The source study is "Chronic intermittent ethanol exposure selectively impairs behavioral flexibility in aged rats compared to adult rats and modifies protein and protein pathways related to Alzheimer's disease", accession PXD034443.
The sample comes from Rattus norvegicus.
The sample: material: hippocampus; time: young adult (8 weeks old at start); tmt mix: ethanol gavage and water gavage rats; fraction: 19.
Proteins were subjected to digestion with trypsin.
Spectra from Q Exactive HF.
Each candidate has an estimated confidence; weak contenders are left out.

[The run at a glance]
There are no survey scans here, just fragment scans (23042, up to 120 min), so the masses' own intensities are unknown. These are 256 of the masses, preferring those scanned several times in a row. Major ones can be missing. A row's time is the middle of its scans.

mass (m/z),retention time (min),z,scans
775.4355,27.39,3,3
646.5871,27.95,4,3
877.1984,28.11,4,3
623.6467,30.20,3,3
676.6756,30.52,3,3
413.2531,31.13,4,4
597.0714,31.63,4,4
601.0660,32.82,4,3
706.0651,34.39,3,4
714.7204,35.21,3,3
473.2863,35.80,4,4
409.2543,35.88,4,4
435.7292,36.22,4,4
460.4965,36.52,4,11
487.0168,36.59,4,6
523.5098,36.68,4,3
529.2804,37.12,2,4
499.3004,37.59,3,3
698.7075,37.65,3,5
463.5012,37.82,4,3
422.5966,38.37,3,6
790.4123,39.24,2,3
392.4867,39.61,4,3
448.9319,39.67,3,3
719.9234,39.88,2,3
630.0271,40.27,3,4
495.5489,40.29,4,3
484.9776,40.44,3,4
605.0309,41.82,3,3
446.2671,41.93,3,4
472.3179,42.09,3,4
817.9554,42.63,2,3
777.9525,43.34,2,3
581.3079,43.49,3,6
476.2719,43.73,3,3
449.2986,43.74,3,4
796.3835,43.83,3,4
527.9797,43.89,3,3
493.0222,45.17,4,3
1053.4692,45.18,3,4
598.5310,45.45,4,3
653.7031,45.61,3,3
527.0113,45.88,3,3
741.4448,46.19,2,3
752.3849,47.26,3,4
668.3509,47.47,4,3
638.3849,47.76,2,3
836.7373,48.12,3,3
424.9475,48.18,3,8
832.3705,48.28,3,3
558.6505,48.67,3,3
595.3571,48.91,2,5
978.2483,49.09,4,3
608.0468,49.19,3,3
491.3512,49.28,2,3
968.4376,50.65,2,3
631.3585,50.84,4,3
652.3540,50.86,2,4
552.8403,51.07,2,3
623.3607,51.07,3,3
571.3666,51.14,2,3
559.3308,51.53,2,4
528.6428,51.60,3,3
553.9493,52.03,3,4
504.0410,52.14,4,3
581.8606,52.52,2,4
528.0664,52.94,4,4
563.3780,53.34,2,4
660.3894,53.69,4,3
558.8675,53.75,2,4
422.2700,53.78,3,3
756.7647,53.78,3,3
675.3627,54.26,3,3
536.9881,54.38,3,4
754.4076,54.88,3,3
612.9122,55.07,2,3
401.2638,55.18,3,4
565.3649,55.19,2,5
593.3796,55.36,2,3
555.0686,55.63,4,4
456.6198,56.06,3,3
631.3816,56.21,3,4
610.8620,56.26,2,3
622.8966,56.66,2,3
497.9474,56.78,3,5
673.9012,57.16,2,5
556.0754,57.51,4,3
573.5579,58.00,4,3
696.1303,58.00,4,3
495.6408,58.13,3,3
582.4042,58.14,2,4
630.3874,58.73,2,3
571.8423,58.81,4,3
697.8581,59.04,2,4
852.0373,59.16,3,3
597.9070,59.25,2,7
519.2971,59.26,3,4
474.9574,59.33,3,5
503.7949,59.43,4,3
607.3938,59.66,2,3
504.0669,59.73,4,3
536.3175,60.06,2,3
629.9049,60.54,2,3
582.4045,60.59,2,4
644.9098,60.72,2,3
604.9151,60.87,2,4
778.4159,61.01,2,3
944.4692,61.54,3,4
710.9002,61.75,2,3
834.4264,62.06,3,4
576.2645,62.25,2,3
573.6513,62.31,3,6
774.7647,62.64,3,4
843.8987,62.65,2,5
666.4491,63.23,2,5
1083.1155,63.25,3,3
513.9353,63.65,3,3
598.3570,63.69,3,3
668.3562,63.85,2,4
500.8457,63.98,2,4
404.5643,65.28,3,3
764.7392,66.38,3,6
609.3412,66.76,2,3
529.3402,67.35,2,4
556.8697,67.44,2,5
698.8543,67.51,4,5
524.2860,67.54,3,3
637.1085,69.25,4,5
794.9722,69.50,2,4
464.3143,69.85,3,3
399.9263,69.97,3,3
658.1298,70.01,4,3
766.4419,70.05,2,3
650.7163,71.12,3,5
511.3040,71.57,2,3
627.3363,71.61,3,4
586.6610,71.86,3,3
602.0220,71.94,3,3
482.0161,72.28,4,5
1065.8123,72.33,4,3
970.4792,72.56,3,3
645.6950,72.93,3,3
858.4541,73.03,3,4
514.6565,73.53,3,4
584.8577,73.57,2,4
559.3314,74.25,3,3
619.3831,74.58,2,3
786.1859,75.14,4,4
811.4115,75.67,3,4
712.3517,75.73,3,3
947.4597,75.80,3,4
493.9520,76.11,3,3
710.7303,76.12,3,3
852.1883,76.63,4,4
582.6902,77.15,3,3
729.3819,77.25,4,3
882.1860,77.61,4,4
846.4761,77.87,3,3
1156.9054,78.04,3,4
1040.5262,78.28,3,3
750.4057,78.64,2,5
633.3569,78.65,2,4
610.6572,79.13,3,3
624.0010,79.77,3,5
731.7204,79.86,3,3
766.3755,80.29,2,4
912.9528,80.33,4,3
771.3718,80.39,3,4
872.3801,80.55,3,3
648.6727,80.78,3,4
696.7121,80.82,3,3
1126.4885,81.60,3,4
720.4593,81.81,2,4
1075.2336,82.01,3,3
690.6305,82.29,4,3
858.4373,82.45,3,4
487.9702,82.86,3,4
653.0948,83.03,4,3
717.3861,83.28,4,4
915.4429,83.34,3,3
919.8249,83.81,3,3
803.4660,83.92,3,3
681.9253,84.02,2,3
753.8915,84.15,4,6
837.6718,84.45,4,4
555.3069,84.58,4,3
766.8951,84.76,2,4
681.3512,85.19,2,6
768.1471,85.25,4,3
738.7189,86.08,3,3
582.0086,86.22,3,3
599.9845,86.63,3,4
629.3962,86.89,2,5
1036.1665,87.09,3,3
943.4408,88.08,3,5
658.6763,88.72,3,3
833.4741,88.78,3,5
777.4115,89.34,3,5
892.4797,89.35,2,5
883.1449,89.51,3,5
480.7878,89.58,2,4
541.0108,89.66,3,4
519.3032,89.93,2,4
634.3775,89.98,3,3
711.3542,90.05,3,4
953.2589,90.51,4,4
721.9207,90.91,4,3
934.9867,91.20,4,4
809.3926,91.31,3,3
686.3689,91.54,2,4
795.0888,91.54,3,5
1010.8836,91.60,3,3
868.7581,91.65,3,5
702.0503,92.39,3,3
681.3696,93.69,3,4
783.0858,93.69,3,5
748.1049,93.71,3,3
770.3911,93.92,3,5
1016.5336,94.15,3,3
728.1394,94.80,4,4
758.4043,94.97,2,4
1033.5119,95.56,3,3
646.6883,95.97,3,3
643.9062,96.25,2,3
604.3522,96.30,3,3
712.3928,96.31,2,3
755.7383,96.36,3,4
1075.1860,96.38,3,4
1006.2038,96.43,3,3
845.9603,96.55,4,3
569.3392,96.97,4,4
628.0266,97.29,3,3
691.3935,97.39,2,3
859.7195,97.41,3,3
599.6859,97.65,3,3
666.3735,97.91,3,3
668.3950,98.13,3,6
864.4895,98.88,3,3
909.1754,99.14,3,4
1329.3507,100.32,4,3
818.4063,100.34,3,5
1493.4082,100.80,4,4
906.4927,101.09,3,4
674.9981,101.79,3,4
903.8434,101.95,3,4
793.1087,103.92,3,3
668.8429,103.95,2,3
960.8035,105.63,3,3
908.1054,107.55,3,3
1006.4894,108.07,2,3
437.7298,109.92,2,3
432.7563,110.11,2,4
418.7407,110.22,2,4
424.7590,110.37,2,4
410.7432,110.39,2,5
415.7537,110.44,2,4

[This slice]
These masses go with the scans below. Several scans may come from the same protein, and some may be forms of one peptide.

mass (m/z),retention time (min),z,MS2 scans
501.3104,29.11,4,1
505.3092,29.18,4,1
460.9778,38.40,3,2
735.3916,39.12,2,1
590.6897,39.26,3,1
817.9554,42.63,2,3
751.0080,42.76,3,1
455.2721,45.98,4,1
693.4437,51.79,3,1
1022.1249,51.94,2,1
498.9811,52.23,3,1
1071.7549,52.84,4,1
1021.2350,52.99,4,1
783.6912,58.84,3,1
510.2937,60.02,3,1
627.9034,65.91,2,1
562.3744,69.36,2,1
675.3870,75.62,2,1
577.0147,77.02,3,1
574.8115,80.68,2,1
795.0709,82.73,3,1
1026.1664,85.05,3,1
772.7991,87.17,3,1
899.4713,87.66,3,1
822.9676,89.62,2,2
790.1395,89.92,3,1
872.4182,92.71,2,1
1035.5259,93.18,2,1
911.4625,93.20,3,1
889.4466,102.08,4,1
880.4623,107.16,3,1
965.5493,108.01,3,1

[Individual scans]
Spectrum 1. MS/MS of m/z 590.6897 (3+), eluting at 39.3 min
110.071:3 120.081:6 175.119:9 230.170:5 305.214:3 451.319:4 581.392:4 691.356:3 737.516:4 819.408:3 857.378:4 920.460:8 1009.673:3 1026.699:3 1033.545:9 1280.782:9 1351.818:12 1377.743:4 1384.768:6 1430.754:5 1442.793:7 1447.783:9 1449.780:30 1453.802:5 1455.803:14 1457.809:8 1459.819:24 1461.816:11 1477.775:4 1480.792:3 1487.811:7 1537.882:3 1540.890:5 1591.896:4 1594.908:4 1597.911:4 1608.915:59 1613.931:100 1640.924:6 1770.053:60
Fragment annotation: y1 +R 175.12, y6 691.36, y7 +Q 819.41, y8 +T 920.46, y9 +I 1033.55, b1 +(tmtpro)-K(tmtpro) 737.52, b6 1280.78, b7 +A 1351.82, precursor 1770.05, tag ion 305.21
Top candidate: (tmtpro)-K(tmtpro)ITQSNAIMR - 0.90
From: Glutathione S-transferase Mu 1 (Gstm1, P04905)

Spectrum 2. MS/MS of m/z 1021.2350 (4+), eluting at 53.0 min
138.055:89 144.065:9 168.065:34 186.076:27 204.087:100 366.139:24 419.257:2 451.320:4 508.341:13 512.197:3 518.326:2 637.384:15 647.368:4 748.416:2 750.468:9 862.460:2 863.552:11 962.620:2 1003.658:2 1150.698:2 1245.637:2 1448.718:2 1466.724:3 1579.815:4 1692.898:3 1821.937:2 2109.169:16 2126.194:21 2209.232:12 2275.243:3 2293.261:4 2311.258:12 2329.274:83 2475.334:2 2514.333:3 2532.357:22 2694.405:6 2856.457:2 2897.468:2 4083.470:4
Fragment annotation: y1 +K(tmtpro) 451.32, y2 +G 508.34, y3 +E 637.38, y4 +I 750.47, y5 +L 863.55, y6 +V 962.62, y8 +ST 1150.70, b1 +(tmtpro)-N 419.26, b2 +V 518.33, b3 +E 647.37, b4 +T 748.42, b5 +N 862.46, b9-H2O 1245.64, oxonium HexNAc fragment 138.06, oxonium HexNAc fragment 144.07, oxonium HexNAc-2H2O 168.07, oxonium HexNAc-H2O 186.08, oxonium HexNAc 204.09, oxonium HexHexNAc 366.14, oxonium HexHexNAcFuc 512.20, Y0 2126.19, Y1 2329.27, Y1+Fuc 2475.33, Y2 2532.36, Y3 2694.41, Y4 2856.46
Top candidate: (tmtpro)-NVETNNSTVLIEGK(tmtpro), glycosylated (about 1956 Da of glycan, composition uncertain) - 0.90
From: A-type potassium channel modulatory protein DPP6 (Dpp6, P46101)

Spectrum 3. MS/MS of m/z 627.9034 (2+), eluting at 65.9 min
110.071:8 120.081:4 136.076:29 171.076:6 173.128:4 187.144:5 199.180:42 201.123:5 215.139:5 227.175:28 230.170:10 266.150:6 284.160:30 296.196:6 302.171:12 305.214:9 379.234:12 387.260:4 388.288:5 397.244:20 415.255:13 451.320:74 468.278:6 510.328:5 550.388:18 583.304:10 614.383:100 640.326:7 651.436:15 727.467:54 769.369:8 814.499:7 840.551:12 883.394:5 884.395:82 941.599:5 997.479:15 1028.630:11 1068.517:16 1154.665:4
Fragment annotation: y1 +K(tmtpro) 451.32, y2 +Y 614.38, y3 +I 727.47, y4 +L 840.55, y5 +T 941.60, y6 +S 1028.63, b2 +LI 227.18, b4 +ST 415.26, b3-H2O 296.20, b4-H2O 397.24, b5-H2O 510.33, a2 199.18, a4 387.26, internal IS-CO 173.13, internal TL-CO 187.14, internal IS 201.12, internal TL 215.14, internal IST-H2O 284.16, internal IST 302.17, Imm-Y 136.08, tag ion 305.21
Top candidate: LISTLIYK(tmtpro) - 0.99
From: Exportin-1 (Xpo1, Q80U96)

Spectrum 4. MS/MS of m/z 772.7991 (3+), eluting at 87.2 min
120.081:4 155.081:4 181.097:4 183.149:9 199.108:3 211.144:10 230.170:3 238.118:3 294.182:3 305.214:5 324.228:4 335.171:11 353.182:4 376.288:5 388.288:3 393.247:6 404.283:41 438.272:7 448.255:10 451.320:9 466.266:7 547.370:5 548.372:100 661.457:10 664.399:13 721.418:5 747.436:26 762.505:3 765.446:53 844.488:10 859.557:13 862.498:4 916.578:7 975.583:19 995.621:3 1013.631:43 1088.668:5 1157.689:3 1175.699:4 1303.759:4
Fragment annotation: y1 +K(tmtpro) 451.32, y2 +P 548.37, y3 +L 661.46, y4 +T 762.51, y5 +P 859.56, y6 +G 916.58, y7 +P 1013.63, b1 +(tmtpro)-V 404.28, b3 +PY 664.40, b4 +T 765.45, b5 +P 862.50, b6 +L 975.58, b7 +L 1088.67, b8 +S 1175.70, b9 +Q 1303.76, y7-H2O 995.62, b4-H2O 747.44, b5-H2O 844.49, b8-H2O 1157.69, a1 376.29, internal PG 155.08, internal TP-H2O 181.10, internal PL-CO 183.15, internal TP 199.11, internal PL 211.14, internal PLL 324.23, internal PGPT 353.18, internal PGPTL 466.27, tag ion 305.21
Top candidate: (tmtpro)-VPYTPLLSQPGPTLPK(tmtpro) - 0.99
From: Netrin receptor DCC (Dcc, Q63155)

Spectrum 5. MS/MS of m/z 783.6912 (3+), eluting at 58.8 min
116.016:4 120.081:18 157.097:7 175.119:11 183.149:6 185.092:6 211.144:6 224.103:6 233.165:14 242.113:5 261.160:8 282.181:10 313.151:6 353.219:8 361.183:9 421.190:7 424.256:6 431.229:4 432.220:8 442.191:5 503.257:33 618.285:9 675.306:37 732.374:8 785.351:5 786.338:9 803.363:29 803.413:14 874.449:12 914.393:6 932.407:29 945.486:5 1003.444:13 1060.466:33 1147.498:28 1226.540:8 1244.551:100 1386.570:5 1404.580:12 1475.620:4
Fragment annotation: y1 +R 175.12, y3 +GE 361.18, y4 +A 432.22, y5 +A 503.26, y6 +D 618.29, y7 +G 675.31, y8 +Q 803.36, y9 +E 932.41, y10 +A 1003.44, y11 +G 1060.47, y12 +S 1147.50, y13 +P 1244.55, y14 +C(cam) 1404.58, y15 +A 1475.62, b2 +FL 261.16, b3 +C(cam) 421.19, b6 +TPL 732.37, b7 +A 803.41, b8 +A 874.45, b9 +A 945.49, y8-H2O 785.35, y8-NH3 786.34, y9-H2O 914.39, y13-H2O 1226.54, y14-H2O 1386.57, a2 233.17, internal PS-CO 157.10, internal PL-CO 183.15, internal PS 185.09, internal PL 211.14, internal PSG-H2O 224.10, internal PSG 242.11, internal PLA 282.18, internal PSGA 313.15, internal PLAA 353.22, internal PLAAA 424.26, internal PSGAE 442.19, Imm-F 120.08
Top candidate: FLC(cam)TPLAAAC(cam)PSGAEQGDAAGER - 0.99
From: Neuronal pentraxin receptor (Nptxr, O35764)

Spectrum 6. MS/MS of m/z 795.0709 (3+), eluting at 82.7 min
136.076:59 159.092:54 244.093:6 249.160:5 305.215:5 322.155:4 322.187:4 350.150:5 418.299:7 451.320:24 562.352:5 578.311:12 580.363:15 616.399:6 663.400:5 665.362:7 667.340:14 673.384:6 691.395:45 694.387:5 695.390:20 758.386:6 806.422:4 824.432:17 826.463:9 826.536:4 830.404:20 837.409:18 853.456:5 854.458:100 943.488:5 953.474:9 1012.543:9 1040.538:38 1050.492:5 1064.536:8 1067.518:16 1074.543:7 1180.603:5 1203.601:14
Fragment annotation: y1 +K(tmtpro) 451.32, y2 +E 580.36, y3 +D 695.39, y4 +E 824.43, y5 +E 953.47, y6 +N 1067.52, y7 +I 1180.60, b3 +(tmtpro)-DAS 578.31, b4 +L 691.40, b5 +Y 854.46, b6 +W 1040.54, b7 +Y 1203.60, y2-H2O 562.35, y4-H2O 806.42, y6-NH3 1050.49, b4-H2O 673.38, a4 663.40, a5 826.46, a6 1012.54, internal NE 244.09, internal YW-CO 322.16, internal YW 350.15, Imm-Y 136.08, Imm-W 159.09, tag ion 305.22
Top candidate: (tmtpro)-DASLYWYINEEDEK(tmtpro) - 0.99
From: Connector enhancer of kinase suppressor of ras 2 (Cnksr2, Q9Z1T4)

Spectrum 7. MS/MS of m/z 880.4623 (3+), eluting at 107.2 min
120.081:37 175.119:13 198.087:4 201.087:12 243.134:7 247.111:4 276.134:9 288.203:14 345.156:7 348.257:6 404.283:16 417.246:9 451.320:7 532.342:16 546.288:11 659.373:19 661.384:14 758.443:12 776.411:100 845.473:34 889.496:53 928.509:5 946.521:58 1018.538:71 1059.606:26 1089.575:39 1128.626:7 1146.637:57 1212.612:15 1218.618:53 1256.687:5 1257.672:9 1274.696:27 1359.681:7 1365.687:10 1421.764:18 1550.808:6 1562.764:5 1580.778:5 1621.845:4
Fragment annotation: y1 +R 175.12, y2 +L 288.20, y3 +E 417.25, y4 +E 546.29, y5 +L 659.37, y6 +V 758.44, y7 +S 845.47, y8 +T 946.52, y9 +L 1059.61, y10 +S 1146.64, y11 +Q 1274.70, y12 +F 1421.76, y13 +E 1550.81, y14 +A 1621.85, b1 +(tmtpro)-V 404.28, b2 +Q 532.34, b3 +E 661.38, b4 +D 776.41, b5 +L 889.50, b6 +E 1018.54, b7 +A 1089.58, b8 +E 1218.62, b9 +F 1365.69, b11 +QS 1580.78, y8-H2O 928.51, y10-H2O 1128.63, y11-H2O 1256.69, y11-NH3 1257.67, b11-H2O 1562.76, internal EA 201.09, internal LE 243.13, internal FQ 276.13, Imm-F 120.08
Top candidate: (tmtpro)-VQEDLEAEFQSLTSVLEELR - 0.99
From: Fibronectin type III and SPRY domain-containing protein 1 (Fsd1, A0A9K3Y875)

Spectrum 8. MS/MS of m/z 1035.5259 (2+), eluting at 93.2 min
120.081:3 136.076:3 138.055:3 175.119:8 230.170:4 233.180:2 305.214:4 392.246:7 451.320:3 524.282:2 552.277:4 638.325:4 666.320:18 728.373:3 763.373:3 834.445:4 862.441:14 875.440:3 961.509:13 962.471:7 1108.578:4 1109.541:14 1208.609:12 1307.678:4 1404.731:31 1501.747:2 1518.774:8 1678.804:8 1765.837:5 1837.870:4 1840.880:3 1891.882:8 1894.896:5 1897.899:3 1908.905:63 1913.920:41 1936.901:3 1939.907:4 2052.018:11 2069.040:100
Fragment annotation: y1 +R 175.12, y5 728.37, y6 +F 875.44, y7 +S 962.47, y8 +F 1109.54, y9 +V 1208.61, y10 +V 1307.68, y11 +P 1404.73, y12 +N 1518.77, y13 +C(cam) 1678.80, b1 +(tmtpro)-S 392.25, b2 +C(cam) 552.28, b3 +N 666.32, b4 +P 763.37, b5 +V 862.44, b6 +V 961.51, b7 +F 1108.58, y12-NH3 1501.75, a2 524.28, a3 638.33, a5 834.45, Imm-F 120.08, Imm-Y 136.08, tag ion 305.21
Top candidate: (tmtpro)-SC(cam)NPVVFSFYNYLR - 0.99
From: Dmx-like 2 (Dmxl2, F1M3W5)

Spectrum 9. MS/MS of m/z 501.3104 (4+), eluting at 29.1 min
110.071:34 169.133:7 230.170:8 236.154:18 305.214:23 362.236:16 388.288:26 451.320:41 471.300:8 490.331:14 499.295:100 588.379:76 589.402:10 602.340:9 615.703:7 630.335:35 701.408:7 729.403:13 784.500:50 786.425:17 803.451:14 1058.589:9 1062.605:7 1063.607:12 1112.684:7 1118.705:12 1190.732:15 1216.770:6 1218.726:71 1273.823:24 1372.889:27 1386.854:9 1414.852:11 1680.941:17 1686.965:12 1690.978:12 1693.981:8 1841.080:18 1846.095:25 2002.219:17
Fragment annotation: y1 +K(tmtpro) 451.32, y2 +H 588.38, y4 +PV 784.50, y6 +GK(tmtpro) 1273.82, y7 +V 1372.89, b1 +(tmtpro)-G 362.24, b2 +H 499.30, b3 +M 630.34, b4 +V 729.40, b5 +G 786.43, b6 +K(tmtpro) 1218.73, b8 +PV 1414.85, a2 471.30, a3 602.34, a4 701.41, a6 1190.73, a8 1386.85, precursor 2002.22, internal GK(tmtpro) 490.33, internal VGK(tmtpro) 589.40, Imm-H 110.07, tag ion 305.21
Top candidate: (tmtpro)-GHMVGK(tmtpro)PVHK(tmtpro) - 0.99
From: Connector enhancer of kinase suppressor of ras 2 (Cnksr2, Q9Z1T4)

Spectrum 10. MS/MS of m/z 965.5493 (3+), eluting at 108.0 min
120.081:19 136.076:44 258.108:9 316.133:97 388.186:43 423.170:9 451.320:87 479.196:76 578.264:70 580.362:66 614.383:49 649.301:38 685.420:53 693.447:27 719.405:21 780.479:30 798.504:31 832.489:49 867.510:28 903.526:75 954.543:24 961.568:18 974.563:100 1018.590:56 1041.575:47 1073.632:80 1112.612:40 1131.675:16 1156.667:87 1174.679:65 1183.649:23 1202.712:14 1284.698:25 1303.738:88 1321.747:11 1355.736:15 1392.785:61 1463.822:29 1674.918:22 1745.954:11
Fragment annotation: y1 +K(tmtpro) 451.32, y2 +Y 614.38, y3 +A 685.42, y4 +L 798.50, y5 +Y 961.57, y6 +G 1018.59, y7 +L 1131.68, y8 +A 1202.71, b3 +(tmtpro)-VEW 719.41, b4 +I 832.49, b5 +A 903.53, b6 +A 974.56, b7 +V 1073.63, b8 +T 1174.68, b9 +F 1321.75, b10 +A 1392.79, b11 +A 1463.82, b8-H2O 1156.67, b9-H2O 1303.74, b14-H2O 1674.92, b15-H2O 1745.95, Imm-F 120.08, Imm-Y 136.08
Top candidate: (tmtpro)-VEWIAAVTFAAGTAALGYLAYK(tmtpro) - 0.99
From: CDGSH iron-sulfur domain-containing protein 1 (Cisd1, B0K020)

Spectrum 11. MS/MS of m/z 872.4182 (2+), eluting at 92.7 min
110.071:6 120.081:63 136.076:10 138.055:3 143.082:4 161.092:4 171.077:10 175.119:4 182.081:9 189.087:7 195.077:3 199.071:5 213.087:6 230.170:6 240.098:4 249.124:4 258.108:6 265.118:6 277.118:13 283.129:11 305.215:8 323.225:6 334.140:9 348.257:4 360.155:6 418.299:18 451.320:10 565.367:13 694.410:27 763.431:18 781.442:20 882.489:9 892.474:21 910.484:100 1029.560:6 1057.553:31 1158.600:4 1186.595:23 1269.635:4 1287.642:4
Fragment annotation: y1 +Y 182.08, y2 +T 283.13, b1 +(tmtpro)-L 418.30, b2 +F 565.37, b3 +E 694.41, b4 +S 781.44, b5 +E 910.48, b6 +F 1057.55, b7 +E 1186.60, b8 +T 1287.64, y2-H2O 265.12, b4-H2O 763.43, b5-H2O 892.47, b8-H2O 1269.64, a5 882.49, a6 1029.56, a7 1158.60, internal TS-CO 161.09, internal TS-H2O 171.08, internal TS 189.09, internal FE-CO 249.12, internal FE 277.12, Imm-F 120.08, Imm-Y 136.08, tag ion 305.22
Top candidate: (tmtpro)-LFESEFETSSTY - 0.99
From: Dmx-like 2 (Dmxl2, F1M3W5)

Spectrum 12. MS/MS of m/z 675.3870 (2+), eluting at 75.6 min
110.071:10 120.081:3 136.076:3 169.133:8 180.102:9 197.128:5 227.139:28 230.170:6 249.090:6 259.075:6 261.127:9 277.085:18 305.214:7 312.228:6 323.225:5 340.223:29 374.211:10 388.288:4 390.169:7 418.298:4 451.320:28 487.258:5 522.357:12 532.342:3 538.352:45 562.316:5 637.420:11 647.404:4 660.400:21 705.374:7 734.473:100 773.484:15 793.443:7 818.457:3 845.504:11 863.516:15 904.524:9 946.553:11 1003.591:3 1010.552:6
Fragment annotation: y1 +K(tmtpro) 451.32, y2 +S 538.35, y3 +V 637.42, y4 +P 734.47, y5 +E 863.52, y6 +M(ox) 1010.55, y7²⁺ +I 562.32, b2 +(ac)-AL 227.14, b3 +I 340.22, b4 +M(ox) 487.26, y5-H2O 845.50, y6-CH4SO 946.55, a3 312.23, internal PV-CO 169.13, internal PV 197.13, internal M(ox)E-CO 249.09, internal M(ox)E-H2O 259.08, internal IM(ox) 261.13, internal M(ox)E 277.09, internal LIM(ox) 374.21, internal IM(ox)E 390.17, tag ion 305.21
Top candidate: (ac)-ALIM(ox)EPVSK(tmtpro) - 0.99
From: Connector enhancer of kinase suppressor of ras 2 (Cnksr2, Q9Z1T4)

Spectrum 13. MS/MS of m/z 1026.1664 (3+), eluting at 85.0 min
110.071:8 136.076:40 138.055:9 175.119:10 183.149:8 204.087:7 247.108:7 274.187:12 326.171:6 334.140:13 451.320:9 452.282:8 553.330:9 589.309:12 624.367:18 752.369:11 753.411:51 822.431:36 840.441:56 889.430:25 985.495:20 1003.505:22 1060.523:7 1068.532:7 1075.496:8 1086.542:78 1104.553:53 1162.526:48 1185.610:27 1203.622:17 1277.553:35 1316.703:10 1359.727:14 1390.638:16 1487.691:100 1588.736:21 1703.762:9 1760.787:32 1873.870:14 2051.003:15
Fragment annotation: y1 +R 175.12, y2 +V 274.19, y4 +WE 589.31, y5 +Y 752.37, y6 +H 889.43, y8 +GE 1075.50, y9 +S 1162.53, y10 +D 1277.55, y11 +I 1390.64, y12 +P 1487.69, y13 +T 1588.74, y14 +D 1703.76, y15 +G 1760.79, y16 +L 1873.87, b1 +(tmtpro)-F 452.28, b2 +T 553.33, b3 +A 624.37, b4 +E 753.41, b5 +S 840.44, b6 +Y 1003.51, b7 +T 1104.55, b8 +V 1203.62, b9 +L 1316.70, b5-H2O 822.43, b6-H2O 985.50, b7-H2O 1086.54, b8-H2O 1185.61, internal PID 326.17, Imm-H 110.07, Imm-Y 136.08
Top candidate: (tmtpro)-FTAESYTVLGDTPIDSGEHYWEVR - 0.99
From: Fibronectin type III and SPRY domain-containing protein 1 (Fsd1, A0A9K3Y875)

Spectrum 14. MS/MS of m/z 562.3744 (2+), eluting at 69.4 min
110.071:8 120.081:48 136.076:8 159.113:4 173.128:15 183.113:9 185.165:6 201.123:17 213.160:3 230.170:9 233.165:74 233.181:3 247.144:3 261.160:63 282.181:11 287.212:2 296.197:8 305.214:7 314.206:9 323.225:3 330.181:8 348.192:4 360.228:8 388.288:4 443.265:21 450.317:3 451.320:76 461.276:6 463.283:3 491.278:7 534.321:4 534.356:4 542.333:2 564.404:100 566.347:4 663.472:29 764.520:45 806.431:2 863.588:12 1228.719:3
Fragment annotation: y1 +K(tmtpro) 451.32, y2 +I 564.40, y3 +V 663.47, y4 +T 764.52, y5 +V 863.59, b2 +FL 261.16, b3 +V 360.23, b4 +T 461.28, b4-H2O 443.27, b5-H2O 542.33, a2 233.17, internal VT-CO 173.13, internal VT-H2O 183.11, internal LV-CO 185.17, internal VT 201.12, internal LV 213.16, internal LVT-H2O 296.20, internal LVT 314.21, Imm-F 120.08, tag ion 305.21
Top candidate: FLVTVIK(tmtpro) - 0.98
From: Exportin-1 (Xpo1, Q80U96)

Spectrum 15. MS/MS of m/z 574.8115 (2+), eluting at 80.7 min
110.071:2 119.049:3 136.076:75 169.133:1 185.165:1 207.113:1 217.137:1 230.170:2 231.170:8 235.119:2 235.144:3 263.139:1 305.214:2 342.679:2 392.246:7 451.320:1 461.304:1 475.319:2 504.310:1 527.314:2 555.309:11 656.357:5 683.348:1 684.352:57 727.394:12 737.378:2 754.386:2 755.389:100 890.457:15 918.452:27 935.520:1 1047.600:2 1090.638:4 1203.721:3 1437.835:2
Fragment annotation: y2 +VL 231.17, b1 +(tmtpro)-S 392.25, b2 +Y 555.31, b3 +E 684.35, b4 +A 755.39, b5 +Y 918.45, b4-H2O 737.38, a2 527.31, a3 656.36, a4 727.39, a5 890.46, internal YV-CO 235.14, internal YV 263.14, Imm-Y 136.08, tag ion 305.21
Top candidate: (tmtpro)-SYEAYVL - 0.95
From: Sodium/potassium-transporting ATPase subunit beta-1 (Atp1b1, P07340)

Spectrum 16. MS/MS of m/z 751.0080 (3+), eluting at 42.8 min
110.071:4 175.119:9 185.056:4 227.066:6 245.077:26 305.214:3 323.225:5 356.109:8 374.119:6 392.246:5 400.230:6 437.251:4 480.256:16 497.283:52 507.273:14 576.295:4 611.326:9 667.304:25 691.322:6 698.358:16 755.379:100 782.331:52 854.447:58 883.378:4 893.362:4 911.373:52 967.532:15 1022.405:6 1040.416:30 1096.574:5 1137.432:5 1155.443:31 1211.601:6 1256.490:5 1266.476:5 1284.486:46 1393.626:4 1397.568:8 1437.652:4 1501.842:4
Fragment annotation: y1 +R 175.12, y3 +PQ 400.23, y4 +P 497.28, y5 +N 611.33, y6 +S 698.36, y7 +G 755.38, y8 +V 854.45, y9 +L 967.53, y10 +E 1096.57, y11 +D 1211.60, b1 +(tmtpro)-S 392.25, b2 +D 507.27, b3 +C(cam) 667.30, b4 +D 782.33, b5 +E 911.37, b6 +E 1040.42, b7 +D 1155.44, b8 +E 1284.49, b9 +L 1397.57, y4-NH3 480.26, b5-H2O 893.36, b6-H2O 1022.41, b7-H2O 1137.43, b8-H2O 1266.48, a5 883.38, a8 1256.49, internal DE-H2O 227.07, internal DE 245.08, internal DEE-H2O 356.11, internal DEE 374.12, tag ion 305.21
Top candidate: (tmtpro)-SDC(cam)DEEDELVGSNPPQR - 0.99
From: A-type potassium channel modulatory protein DPP6 (Dpp6, P46101)

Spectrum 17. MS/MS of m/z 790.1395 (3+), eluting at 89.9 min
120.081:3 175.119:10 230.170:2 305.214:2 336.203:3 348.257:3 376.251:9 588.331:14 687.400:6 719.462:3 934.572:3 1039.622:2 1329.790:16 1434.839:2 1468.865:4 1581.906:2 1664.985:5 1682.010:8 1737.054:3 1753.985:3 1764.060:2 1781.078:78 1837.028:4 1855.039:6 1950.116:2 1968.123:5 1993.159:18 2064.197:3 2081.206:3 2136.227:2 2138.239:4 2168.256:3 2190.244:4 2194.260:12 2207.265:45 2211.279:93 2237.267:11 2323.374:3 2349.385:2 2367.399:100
Fragment annotation: y1 +R 175.12, y8 934.57, y12 1329.79, y15 +PVR 1682.01, y16 +V 1781.08, y18 +PD 1993.16, b1 +(tmtpro)-A 376.25, b3 +PD 588.33, b4 +V 687.40, b7 +PVR 1039.62, b11 1434.84, b12 +F 1581.91, b14 +TA 1753.99, b15 +T 1855.04, b16 +L 1968.12, b17 +L 2081.21, y13-NH3 1468.87, y15-NH3 1664.99, y16-NH3 1764.06, b15-H2O 1837.03, b16-H2O 1950.12, b17-NH3 2064.20, a1 348.26, Imm-F 120.08, tag ion 305.21
Top candidate: (tmtpro)-APDVPVRPGQLFTATLLLR - 0.99
From: Transmembrane protein 132A (Tmem132a, Q80WF4)

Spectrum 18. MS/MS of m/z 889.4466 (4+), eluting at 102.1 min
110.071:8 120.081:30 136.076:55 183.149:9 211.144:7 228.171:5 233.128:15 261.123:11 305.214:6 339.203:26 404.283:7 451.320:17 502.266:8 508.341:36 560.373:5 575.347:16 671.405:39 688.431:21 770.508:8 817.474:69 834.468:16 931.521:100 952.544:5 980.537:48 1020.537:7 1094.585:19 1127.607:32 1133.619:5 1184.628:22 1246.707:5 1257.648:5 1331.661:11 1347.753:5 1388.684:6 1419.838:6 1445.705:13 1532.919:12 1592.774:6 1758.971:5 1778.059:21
Fragment annotation: y1 +K(tmtpro) 451.32, y2 +G 508.34, y3 +Y 671.41, y4 +Y 834.47, y5 +P 931.52, y6 +Y 1094.59, y7 +Y 1257.65, b1 +(tmtpro)-V 404.28, b3 +GN 575.35, b4 +I 688.43, b5 +E 817.47, b6 +Y 980.54, b7 +F 1127.61, b8 +G 1184.63, b9 +M(ox) 1331.66, b10 +G 1388.68, b11 +G 1445.71, b12 +F 1592.77, a6 952.54, internal PL-CO 183.15, internal PL 211.14, internal YP-CO 233.13, internal YP 261.12, internal PLQ 339.20, internal PLQY 502.27, Imm-F 120.08, Imm-Y 136.08, tag ion 305.21
Top candidate: (tmtpro)-VGNIEYFGM(ox)GGFYGFPLQYYPYYGK(tmtpro) - 0.99
From: Sodium/potassium-transporting ATPase subunit beta-1 (Atp1b1, P07340)

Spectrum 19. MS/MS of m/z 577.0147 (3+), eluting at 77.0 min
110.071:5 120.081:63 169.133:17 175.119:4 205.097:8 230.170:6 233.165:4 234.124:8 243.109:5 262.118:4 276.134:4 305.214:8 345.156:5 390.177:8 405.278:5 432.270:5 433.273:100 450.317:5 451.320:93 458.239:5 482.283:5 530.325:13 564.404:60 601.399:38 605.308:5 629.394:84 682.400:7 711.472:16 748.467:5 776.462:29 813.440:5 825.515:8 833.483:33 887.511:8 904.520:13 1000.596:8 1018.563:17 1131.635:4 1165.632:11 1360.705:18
Fragment annotation: y1 +K(tmtpro) 451.32, y2 +I 564.40, y3 +F 711.47, y4 +N 825.52, b1 +(tmtpro)-Q 433.27, b2 +P 530.33, b3 +V 629.39, b4 +F 776.46, b5 +G 833.48, b6 +A 904.52, b7 +N 1018.56, b8 +F 1165.63, a1 405.28, a3 601.40, a4 748.47, internal FG 205.10, internal NF-CO 234.12, internal GAN 243.11, internal NF 262.12, internal FGA 276.13, internal FGAN 390.18, Imm-F 120.08, tag ion 305.21
Top candidate: (tmtpro)-QPVFGANFIK(tmtpro) - 0.99
From: WW domain-binding protein 2 (Wbp2, Q8R478)

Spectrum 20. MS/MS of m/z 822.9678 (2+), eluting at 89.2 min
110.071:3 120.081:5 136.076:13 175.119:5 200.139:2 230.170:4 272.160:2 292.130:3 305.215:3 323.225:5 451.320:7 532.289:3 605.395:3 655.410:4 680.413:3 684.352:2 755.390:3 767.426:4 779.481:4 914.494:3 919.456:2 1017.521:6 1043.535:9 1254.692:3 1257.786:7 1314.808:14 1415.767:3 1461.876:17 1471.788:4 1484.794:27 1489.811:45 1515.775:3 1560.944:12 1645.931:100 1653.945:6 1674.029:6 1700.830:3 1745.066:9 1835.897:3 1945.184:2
Fragment annotation: y1 +R 175.12, b3 +(tmtpro)-SYE 684.35, b4 +A 755.39, b6 +YV 1017.52, Imm-Y 136.08, tag ion 305.22
Top candidate: (tmtpro)-SYEAYVLNIIR - 0.90
From: Sodium/potassium-transporting ATPase subunit beta-1 (Atp1b1, P07340)

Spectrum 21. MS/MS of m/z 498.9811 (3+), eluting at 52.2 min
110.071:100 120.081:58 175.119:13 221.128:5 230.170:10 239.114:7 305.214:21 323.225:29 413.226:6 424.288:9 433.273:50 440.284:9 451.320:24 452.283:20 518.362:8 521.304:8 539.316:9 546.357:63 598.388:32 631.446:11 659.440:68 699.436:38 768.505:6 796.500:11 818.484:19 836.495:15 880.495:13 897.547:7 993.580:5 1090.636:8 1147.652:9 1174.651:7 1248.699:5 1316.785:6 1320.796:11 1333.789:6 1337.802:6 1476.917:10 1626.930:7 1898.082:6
Fragment annotation: y1 +K(tmtpro) 451.32, y2 +F 598.39, y3 +T 699.44, y4 +H 836.50, b1 +(tmtpro)-Q 433.27, b2 +L 546.36, b3 +L 659.44, b4 +H 796.50, b5 +T 897.55, y4-H2O 818.48, a2 518.36, a3 631.45, a4 768.51, internal HT 239.11, Imm-H 110.07, Imm-F 120.08, tag ion 305.21
Top candidate: (tmtpro)-QLLHTFK(tmtpro) - 0.99
From: Fibronectin type III and SPRY domain-containing protein 1 (Fsd1, A0A9K3Y875)

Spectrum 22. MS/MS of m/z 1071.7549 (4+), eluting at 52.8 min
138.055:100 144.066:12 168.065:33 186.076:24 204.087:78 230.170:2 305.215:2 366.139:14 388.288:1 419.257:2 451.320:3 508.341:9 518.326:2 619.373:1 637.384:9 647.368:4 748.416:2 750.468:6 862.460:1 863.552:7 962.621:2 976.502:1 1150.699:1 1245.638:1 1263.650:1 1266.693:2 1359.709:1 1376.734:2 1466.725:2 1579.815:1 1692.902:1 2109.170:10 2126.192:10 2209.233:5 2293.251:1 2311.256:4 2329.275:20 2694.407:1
Fragment annotation: y1 +K(tmtpro) 451.32, y2 +G 508.34, y3 +E 637.38, y4 +I 750.47, y5 +L 863.55, y6 +V 962.62, y8 +ST 1150.70, b1 +(tmtpro)-N 419.26, b2 +V 518.33, b3 +E 647.37, b4 +T 748.42, b5 +N 862.46, b6 +N 976.50, b9 +STV 1263.65, b10 +L 1376.73, b9-H2O 1245.64, b10-NH3 1359.71, a3 619.37, oxonium HexNAc fragment 138.06, oxonium HexNAc fragment 144.07, oxonium HexNAc-2H2O 168.07, oxonium HexNAc-H2O 186.08, oxonium HexNAc 204.09, oxonium HexHexNAc 366.14, Y0 2126.19, Y1 2329.28, Y3 2694.41, tag ion 305.22
Top candidate: (tmtpro)-NVETNNSTVLIEGK(tmtpro) with an N-glycan of about 2158 Da, composition not settled - 0.90
From: A-type potassium channel modulatory protein DPP6 (Dpp6, P46101)

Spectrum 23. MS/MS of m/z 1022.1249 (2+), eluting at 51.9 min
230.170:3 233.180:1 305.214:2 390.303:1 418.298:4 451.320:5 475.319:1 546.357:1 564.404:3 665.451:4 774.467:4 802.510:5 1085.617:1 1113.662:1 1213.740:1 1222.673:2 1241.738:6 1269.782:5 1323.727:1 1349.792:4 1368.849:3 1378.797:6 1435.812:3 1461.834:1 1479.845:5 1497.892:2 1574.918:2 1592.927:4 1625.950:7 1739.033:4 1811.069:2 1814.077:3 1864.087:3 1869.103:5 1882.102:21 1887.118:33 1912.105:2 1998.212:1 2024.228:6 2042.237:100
Fragment annotation: y1 +K(tmtpro) 451.32, y2 +L 564.40, y3 +T 665.45, y11 1497.89, y13 +GA 1625.95, b1 +(tmtpro)-L 418.30, b2 +G 475.32, b3 +A 546.36, b11 1378.80, b12 +T 1479.85, b13 +L 1592.93, b12-H2O 1461.83, b13-H2O 1574.92, a1 390.30, tag ion 305.21
Top candidate: (tmtpro)-LGASPLHVDLATLK(tmtpro) - 0.90
From: V-type proton ATPase subunit S1 (Atp6ap1, O54715)

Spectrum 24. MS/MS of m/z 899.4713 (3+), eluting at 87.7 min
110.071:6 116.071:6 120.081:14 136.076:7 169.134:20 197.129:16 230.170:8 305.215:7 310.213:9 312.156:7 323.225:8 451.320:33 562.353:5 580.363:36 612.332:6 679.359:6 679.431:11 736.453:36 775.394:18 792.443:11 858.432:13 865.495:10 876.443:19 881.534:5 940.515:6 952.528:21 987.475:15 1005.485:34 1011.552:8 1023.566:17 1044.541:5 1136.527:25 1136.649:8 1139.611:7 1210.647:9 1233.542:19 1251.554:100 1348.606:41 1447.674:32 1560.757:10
Fragment annotation: y1 +K(tmtpro) 451.32, y2 +E 580.36, y3 +V 679.43, y4 +G 736.45, y5 +E 865.50, y6 +S 952.53, y7 +A 1023.57, y8 +I 1136.65, b3 +(tmtpro)-YGS 612.33, b4 +Y 775.39, b5 +T 876.44, b6 +E 1005.49, b7 +M 1136.53, b8 +D 1251.55, b9 +P 1348.61, b10 +V 1447.67, b11 +I 1560.76, y2-H2O 562.35, b5-H2O 858.43, b6-H2O 987.48, b8-H2O 1233.54, internal PV-CO 169.13, internal PV 197.13, internal PVI 310.21, internal DPV 312.16, Imm-Y 136.08, tag ion 305.22
Top candidate: (tmtpro)-YGSYTEMDPVIIASEGVEK(tmtpro) - 0.99
From: Signal recognition particle subunit SRP54 (Srp54, Q6AYB5)

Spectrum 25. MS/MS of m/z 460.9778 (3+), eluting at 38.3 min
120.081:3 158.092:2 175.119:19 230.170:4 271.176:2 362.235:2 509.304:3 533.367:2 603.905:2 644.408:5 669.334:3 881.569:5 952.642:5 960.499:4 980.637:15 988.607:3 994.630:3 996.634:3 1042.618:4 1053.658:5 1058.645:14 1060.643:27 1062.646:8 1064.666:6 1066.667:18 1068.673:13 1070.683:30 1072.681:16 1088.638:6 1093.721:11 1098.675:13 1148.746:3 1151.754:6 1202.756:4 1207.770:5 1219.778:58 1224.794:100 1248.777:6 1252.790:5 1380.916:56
Fragment annotation: y1 +R 175.12, y6 644.41, b3 +(tmtpro)-K(tmtpro)GS 881.57, b4 +V 980.64, b5 +I 1093.72, b6²⁺ +L 603.91, y1-NH3 158.09, y2-NH3 271.18, a4 952.64, precursor 1380.92
Top candidate: (tmtpro)-K(tmtpro)GSVILR - 0.90
From: A-type potassium channel modulatory protein DPP6 (Dpp6, P46101)

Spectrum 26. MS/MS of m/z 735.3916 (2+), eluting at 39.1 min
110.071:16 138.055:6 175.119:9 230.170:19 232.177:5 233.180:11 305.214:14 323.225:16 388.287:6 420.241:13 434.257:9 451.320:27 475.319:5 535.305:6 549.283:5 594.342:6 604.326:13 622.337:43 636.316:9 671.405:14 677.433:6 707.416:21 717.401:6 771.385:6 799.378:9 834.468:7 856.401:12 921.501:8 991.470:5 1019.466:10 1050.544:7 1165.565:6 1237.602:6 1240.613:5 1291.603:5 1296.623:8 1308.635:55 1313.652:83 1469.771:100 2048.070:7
Fragment annotation: y1 +K(tmtpro) 451.32, y3 +GY 671.41, y4 +Y 834.47, y5 +S 921.50, y6 +E 1050.54, b1 +(tmtpro)-D 420.24, b2 +E 549.28, b3 +S 636.32, b4 +Y 799.38, b5 +G 856.40, b6 +Y 1019.47, a4 771.39, a6 991.47, precursor 1469.77, tag ion 305.21
Top candidate: (tmtpro)-DESYGYK(tmtpro) - 0.99
From: Sodium/potassium-transporting ATPase subunit beta-1 (Atp1b1, P07340)

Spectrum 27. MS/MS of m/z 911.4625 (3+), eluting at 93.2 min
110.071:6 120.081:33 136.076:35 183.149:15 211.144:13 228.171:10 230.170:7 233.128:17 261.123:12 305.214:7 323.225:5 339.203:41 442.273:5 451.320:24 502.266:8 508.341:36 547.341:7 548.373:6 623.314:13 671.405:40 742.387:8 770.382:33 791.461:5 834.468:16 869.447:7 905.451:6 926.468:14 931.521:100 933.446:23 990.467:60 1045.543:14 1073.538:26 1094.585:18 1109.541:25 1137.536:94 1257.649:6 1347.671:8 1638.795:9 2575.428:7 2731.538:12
Compared with scan 18, the neutral mass is about 822.39 Da lighter. The peaks in common include scan 18's y1, y2, y3, y4, y5, y6 and y7. Moved by the same mass: scan 18's b11 to 623.31 (b4 here), b12 to 770.38 (b5 here).
Fragment annotation: y1 +K(tmtpro) 451.32, y2 +G 508.34, y3 +Y 671.41, y4 +Y 834.47, y5 +P 931.52, y6 +Y 1094.59, y7 +Y 1257.65, b4 623.31, b5 +F 770.38, b6 +Y 933.45, b7 +G 990.47, b8 +F 1137.54, b10 +PL 1347.67, b12 +QY 1638.80, b6-CH4SO 869.45, b7-CH4SO 926.47, b8-CH4SO 1073.54, a5 742.39, a8 1109.54, precursor-H2O³⁺ 905.45, internal PL-CO 183.15, internal PL 211.14, internal YP-CO 233.13, internal YP 261.12, internal PLQ 339.20, internal PLQY 502.27, Imm-F 120.08, Imm-Y 136.08, tag ion 305.21
Top candidate: (tmtpro)-GM(ox)GGFYGFPLQYYPYYGK(tmtpro) - 0.99
From: Sodium/potassium-transporting ATPase subunit beta-1 (Atp1b1, P07340)

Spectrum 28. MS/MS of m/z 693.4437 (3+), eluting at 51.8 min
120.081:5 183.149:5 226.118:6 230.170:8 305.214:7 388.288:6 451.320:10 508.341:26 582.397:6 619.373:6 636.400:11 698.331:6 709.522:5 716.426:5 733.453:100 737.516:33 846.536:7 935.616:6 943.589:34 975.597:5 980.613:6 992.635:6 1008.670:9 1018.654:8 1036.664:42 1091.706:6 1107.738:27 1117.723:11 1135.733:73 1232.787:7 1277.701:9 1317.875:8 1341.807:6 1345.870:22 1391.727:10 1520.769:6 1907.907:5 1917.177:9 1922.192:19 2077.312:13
Fragment annotation: y1 +K(tmtpro) 451.32, y2 +G 508.34, y3 +Q 636.40, y4 +P 733.45, y5 +L 846.54, y6 +P 943.59, y10 1341.81, b1 +(tmtpro)-K(tmtpro) 737.52, b3 +PT 935.62, b4 +T 1036.66, b5 +V 1135.73, b6 +P 1232.79, b7 +L 1345.87, y3-NH3 619.37, y4-NH3 716.43, b4-H2O 1018.65, b5-H2O 1117.72, a1 709.52, a4 1008.67, a5 1107.74, a7 1317.88, internal PQ 226.12, tag ion 305.21
Top candidate: (tmtpro)-K(tmtpro)PTTVPLPQGK(tmtpro) - 0.99
From: SEC63 homolog, protein translocation regulator (Sec63, A0A8I5ZYJ9)

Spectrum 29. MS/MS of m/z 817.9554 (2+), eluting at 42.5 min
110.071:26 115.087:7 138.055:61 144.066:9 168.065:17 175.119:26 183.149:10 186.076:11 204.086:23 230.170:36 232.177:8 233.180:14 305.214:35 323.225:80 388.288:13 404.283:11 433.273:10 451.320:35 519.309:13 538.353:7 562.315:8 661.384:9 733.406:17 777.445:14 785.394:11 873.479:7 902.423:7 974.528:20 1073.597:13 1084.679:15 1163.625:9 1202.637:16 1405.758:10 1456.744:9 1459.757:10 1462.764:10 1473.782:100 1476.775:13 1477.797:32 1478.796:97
Fragment annotation: y1 +R 175.12, y9 873.48, y10 +T 974.53, y11 +V 1073.60, y12 +E 1202.64, b1 +(tmtpro)-Q 433.27, b2 +E 562.32, b3 +V 661.38, b9 1163.63, tag ion 305.21
Top candidate: (tmtpro)-QEVTGSSAVSPIR - 0.90
From: Connector enhancer of kinase suppressor of ras 2 (Cnksr2, Q9Z1T4)

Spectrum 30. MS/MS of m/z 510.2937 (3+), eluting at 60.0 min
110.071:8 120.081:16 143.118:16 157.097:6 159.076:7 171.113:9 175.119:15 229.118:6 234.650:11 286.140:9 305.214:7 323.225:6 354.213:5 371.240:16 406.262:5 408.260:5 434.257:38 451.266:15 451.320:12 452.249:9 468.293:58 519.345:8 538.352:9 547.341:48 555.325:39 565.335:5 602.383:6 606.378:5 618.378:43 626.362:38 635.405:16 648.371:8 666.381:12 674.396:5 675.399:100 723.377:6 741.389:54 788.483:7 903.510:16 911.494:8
Fragment annotation: y1 +R 175.12, y3 +PV 371.24, y4 +P 468.29, y4²⁺ 234.65, y5 +S 555.33, y6 +A 626.36, y7 +D 741.39, y9 +GL 911.49, b1 +(tmtpro)-E 434.26, b2 +I 547.34, b3 +A 618.38, b4 +G 675.40, b5 +L 788.48, b6 +D 903.51, y3-NH3 354.21, y4-NH3 451.27, y7-H2O 723.38, a1 406.26, a2 519.35, internal GL-CO 143.12, internal AS 159.08, internal GL 171.11, internal LD 229.12, internal GLD 286.14, tag ion 305.21
Top candidate: (tmtpro)-EIAGLDASPPVR - 0.99
From: Inactive tyrosine-protein kinase PEAK1 (Peak1, D4A563)

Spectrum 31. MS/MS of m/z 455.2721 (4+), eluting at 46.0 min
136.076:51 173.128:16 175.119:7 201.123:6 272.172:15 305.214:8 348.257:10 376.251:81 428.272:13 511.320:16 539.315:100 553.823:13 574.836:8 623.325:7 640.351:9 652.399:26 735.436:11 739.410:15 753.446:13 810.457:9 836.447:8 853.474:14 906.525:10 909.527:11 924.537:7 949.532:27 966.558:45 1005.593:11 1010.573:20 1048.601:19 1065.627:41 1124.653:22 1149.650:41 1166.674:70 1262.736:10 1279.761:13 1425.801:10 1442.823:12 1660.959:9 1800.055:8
Fragment annotation: y1 +R 175.12, y2 +P 272.17, y3 +R 428.27, y5 +PD 640.35, y7 +GR 853.47, y8 +L 966.56, y9 +V 1065.63, y10 +T 1166.67, y11 +L 1279.76, y12 +Y 1442.82, b1 +(tmtpro)-A 376.25, b2 +Y 539.32, b3 +L 652.40, b4 +T 753.45, y5-NH3 623.33, y7-NH3 836.45, y8-NH3 949.53, y9-NH3 1048.60, y10-NH3 1149.65, y10-H2O²⁺ 574.84, y11-NH3 1262.74, y12-NH3 1425.80, b4-H2O 735.44, a1 348.26, a2 511.32, internal TV-CO 173.13, internal TV 201.12, Imm-Y 136.08, tag ion 305.21
Top candidate: (tmtpro)-AYLTVLGRPDRPR - 0.99
From: Isoform 3 of Neurofascin (Nfasc, P97685-3)

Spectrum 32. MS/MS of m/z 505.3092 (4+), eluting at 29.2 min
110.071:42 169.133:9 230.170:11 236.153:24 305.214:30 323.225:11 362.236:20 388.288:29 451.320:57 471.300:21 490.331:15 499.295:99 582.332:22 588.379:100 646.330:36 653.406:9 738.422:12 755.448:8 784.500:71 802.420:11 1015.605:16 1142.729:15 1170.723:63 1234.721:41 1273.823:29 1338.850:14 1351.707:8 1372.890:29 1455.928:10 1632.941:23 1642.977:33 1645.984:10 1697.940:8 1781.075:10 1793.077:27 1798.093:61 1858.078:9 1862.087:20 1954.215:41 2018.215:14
Compared with scan 9, the neutral mass is about 16.00 Da heavier. Shared peaks include scan 9's b1, b2, y1, y2, y4, y6 and y7. Shifted by that mass: that scan's b3 to 646.33, b5 to 802.42, b6 to 1234.72.
Fragment annotation: y1 +K(tmtpro) 451.32, y2 +H 588.38, y4 +PV 784.50, y6 +GK(tmtpro) 1273.82, y7 +V 1372.89, b1 +(tmtpro)-G 362.24, b2 +H 499.30, b3 +M(ox) 646.33, b5 +VG 802.42, b6 +K(tmtpro) 1234.72, y8-CH4SO 1455.93, b3-CH4SO 582.33, b5-CH4SO 738.42, b6-CH4SO 1170.72, a2 471.30, precursor 2018.22, internal GK(tmtpro) 490.33, Imm-H 110.07, tag ion 305.21
Top candidate: (tmtpro)-GHM(ox)VGK(tmtpro)PVHK(tmtpro) - 0.99
From: Connector enhancer of kinase suppressor of ras 2 (Cnksr2, Q9Z1T4)

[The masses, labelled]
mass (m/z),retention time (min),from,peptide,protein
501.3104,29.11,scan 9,(tmtpro)-GHMVGK(tmtpro)PVHK(tmtpro),Cnksr2
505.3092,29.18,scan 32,(tmtpro)-GHM(ox)VGK(tmtpro)PVHK(tmtpro),Cnksr2
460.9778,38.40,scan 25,(tmtpro)-K(tmtpro)GSVILR,Dpp6
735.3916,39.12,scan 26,(tmtpro)-DESYGYK(tmtpro),Atp1b1
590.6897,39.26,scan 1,(tmtpro)-K(tmtpro)ITQSNAIMR,Gstm1
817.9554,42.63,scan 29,(tmtpro)-QEVTGSSAVSPIR,Cnksr2
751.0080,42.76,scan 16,(tmtpro)-SDC(cam)DEEDELVGSNPPQR,Dpp6
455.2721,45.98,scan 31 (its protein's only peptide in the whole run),(tmtpro)-AYLTVLGRPDRPR,Nfasc (rests on one peptide)
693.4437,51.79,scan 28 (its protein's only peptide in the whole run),(tmtpro)-K(tmtpro)PTTVPLPQGK(tmtpro),Sec63 (rests on one peptide)
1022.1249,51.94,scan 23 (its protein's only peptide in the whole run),(tmtpro)-LGASPLHVDLATLK(tmtpro),Atp6ap1 (rests on one peptide)
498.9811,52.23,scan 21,(tmtpro)-QLLHTFK(tmtpro),Fsd1
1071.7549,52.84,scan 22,(tmtpro)-NVETNNSTVLIEGK(tmtpro) plus an N-glycan near 2158 Da; its composition is open,Dpp6
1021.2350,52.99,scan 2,"(tmtpro)-NVETNNSTVLIEGK(tmtpro) with an N-glycan of about 1956 Da, composition not settled",Dpp6
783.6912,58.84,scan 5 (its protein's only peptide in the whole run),FLC(cam)TPLAAAC(cam)PSGAEQGDAAGER,Nptxr (rests on one peptide)
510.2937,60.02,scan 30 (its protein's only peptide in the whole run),(tmtpro)-EIAGLDASPPVR,Peak1 (rests on one peptide)
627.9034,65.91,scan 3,LISTLIYK(tmtpro),Xpo1
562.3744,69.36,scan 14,FLVTVIK(tmtpro),Xpo1
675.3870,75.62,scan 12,(ac)-ALIM(ox)EPVSK(tmtpro),Cnksr2
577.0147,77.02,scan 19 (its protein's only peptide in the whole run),(tmtpro)-QPVFGANFIK(tmtpro),Wbp2 (rests on one peptide)
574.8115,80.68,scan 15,(tmtpro)-SYEAYVL,Atp1b1
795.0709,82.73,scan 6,(tmtpro)-DASLYWYINEEDEK(tmtpro),Cnksr2
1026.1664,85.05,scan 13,(tmtpro)-FTAESYTVLGDTPIDSGEHYWEVR,Fsd1
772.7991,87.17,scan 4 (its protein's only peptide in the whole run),(tmtpro)-VPYTPLLSQPGPTLPK(tmtpro),Dcc (rests on one peptide)
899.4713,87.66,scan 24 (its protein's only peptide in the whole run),(tmtpro)-YGSYTEMDPVIIASEGVEK(tmtpro),Srp54 (rests on one peptide)
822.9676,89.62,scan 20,(tmtpro)-SYEAYVLNIIR,Atp1b1
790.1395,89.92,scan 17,(tmtpro)-APDVPVRPGQLFTATLLLR,Tmem132a
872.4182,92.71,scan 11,(tmtpro)-LFESEFETSSTY,Dmxl2
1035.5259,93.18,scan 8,(tmtpro)-SC(cam)NPVVFSFYNYLR,Dmxl2
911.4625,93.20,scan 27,(tmtpro)-GM(ox)GGFYGFPLQYYPYYGK(tmtpro),Atp1b1
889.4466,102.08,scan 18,(tmtpro)-VGNIEYFGM(ox)GGFYGFPLQYYPYYGK(tmtpro),Atp1b1
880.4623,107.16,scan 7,(tmtpro)-VQEDLEAEFQSLTSVLEELR,Fsd1
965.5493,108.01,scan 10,(tmtpro)-VEWIAAVTFAAGTAALGYLAYK(tmtpro),Cisd1

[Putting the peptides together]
- Scans 2, 16, 22 and 25: 3 peptides of A-type potassium channel modulatory protein DPP6 (Dpp6, P46101). These scans cover residues 69-85 and 156-176 of its 859 residues.
- Scans 3 and 14: 2 peptides of Exportin-1 (Xpo1, Q80U96). These scans cover residues 246-253 and 516-522 of its 1071 residues.
- Scans 6, 9, 12, 29 and 32: 4 peptides of Connector enhancer of kinase suppressor of ras 2 (Cnksr2, Q9Z1T4). These scans cover residues 2-10, 377-386, 600-613 and 747-759 of its 1032 residues.
- Scans 7, 13 and 21: 3 peptides of Fibronectin type III and SPRY domain-containing protein 1 (Fsd1, A0A9K3Y875). These scans cover residues 43-62, 338-361 and 442-448 of its 496 residues.
- Scans 8 and 11: 2 peptides of Dmx-like 2 (Dmxl2, F1M3W5). These scans cover residues 1758-1769 and 1833-1846 of its 3056 residues.
- Scans 15, 18, 20, 26 and 27: 5 peptides of Sodium/potassium-transporting ATPase subunit beta-1 (Atp1b1, P07340). These scans cover residues 97-107, 164-170 and 225-249 of its 304 residues.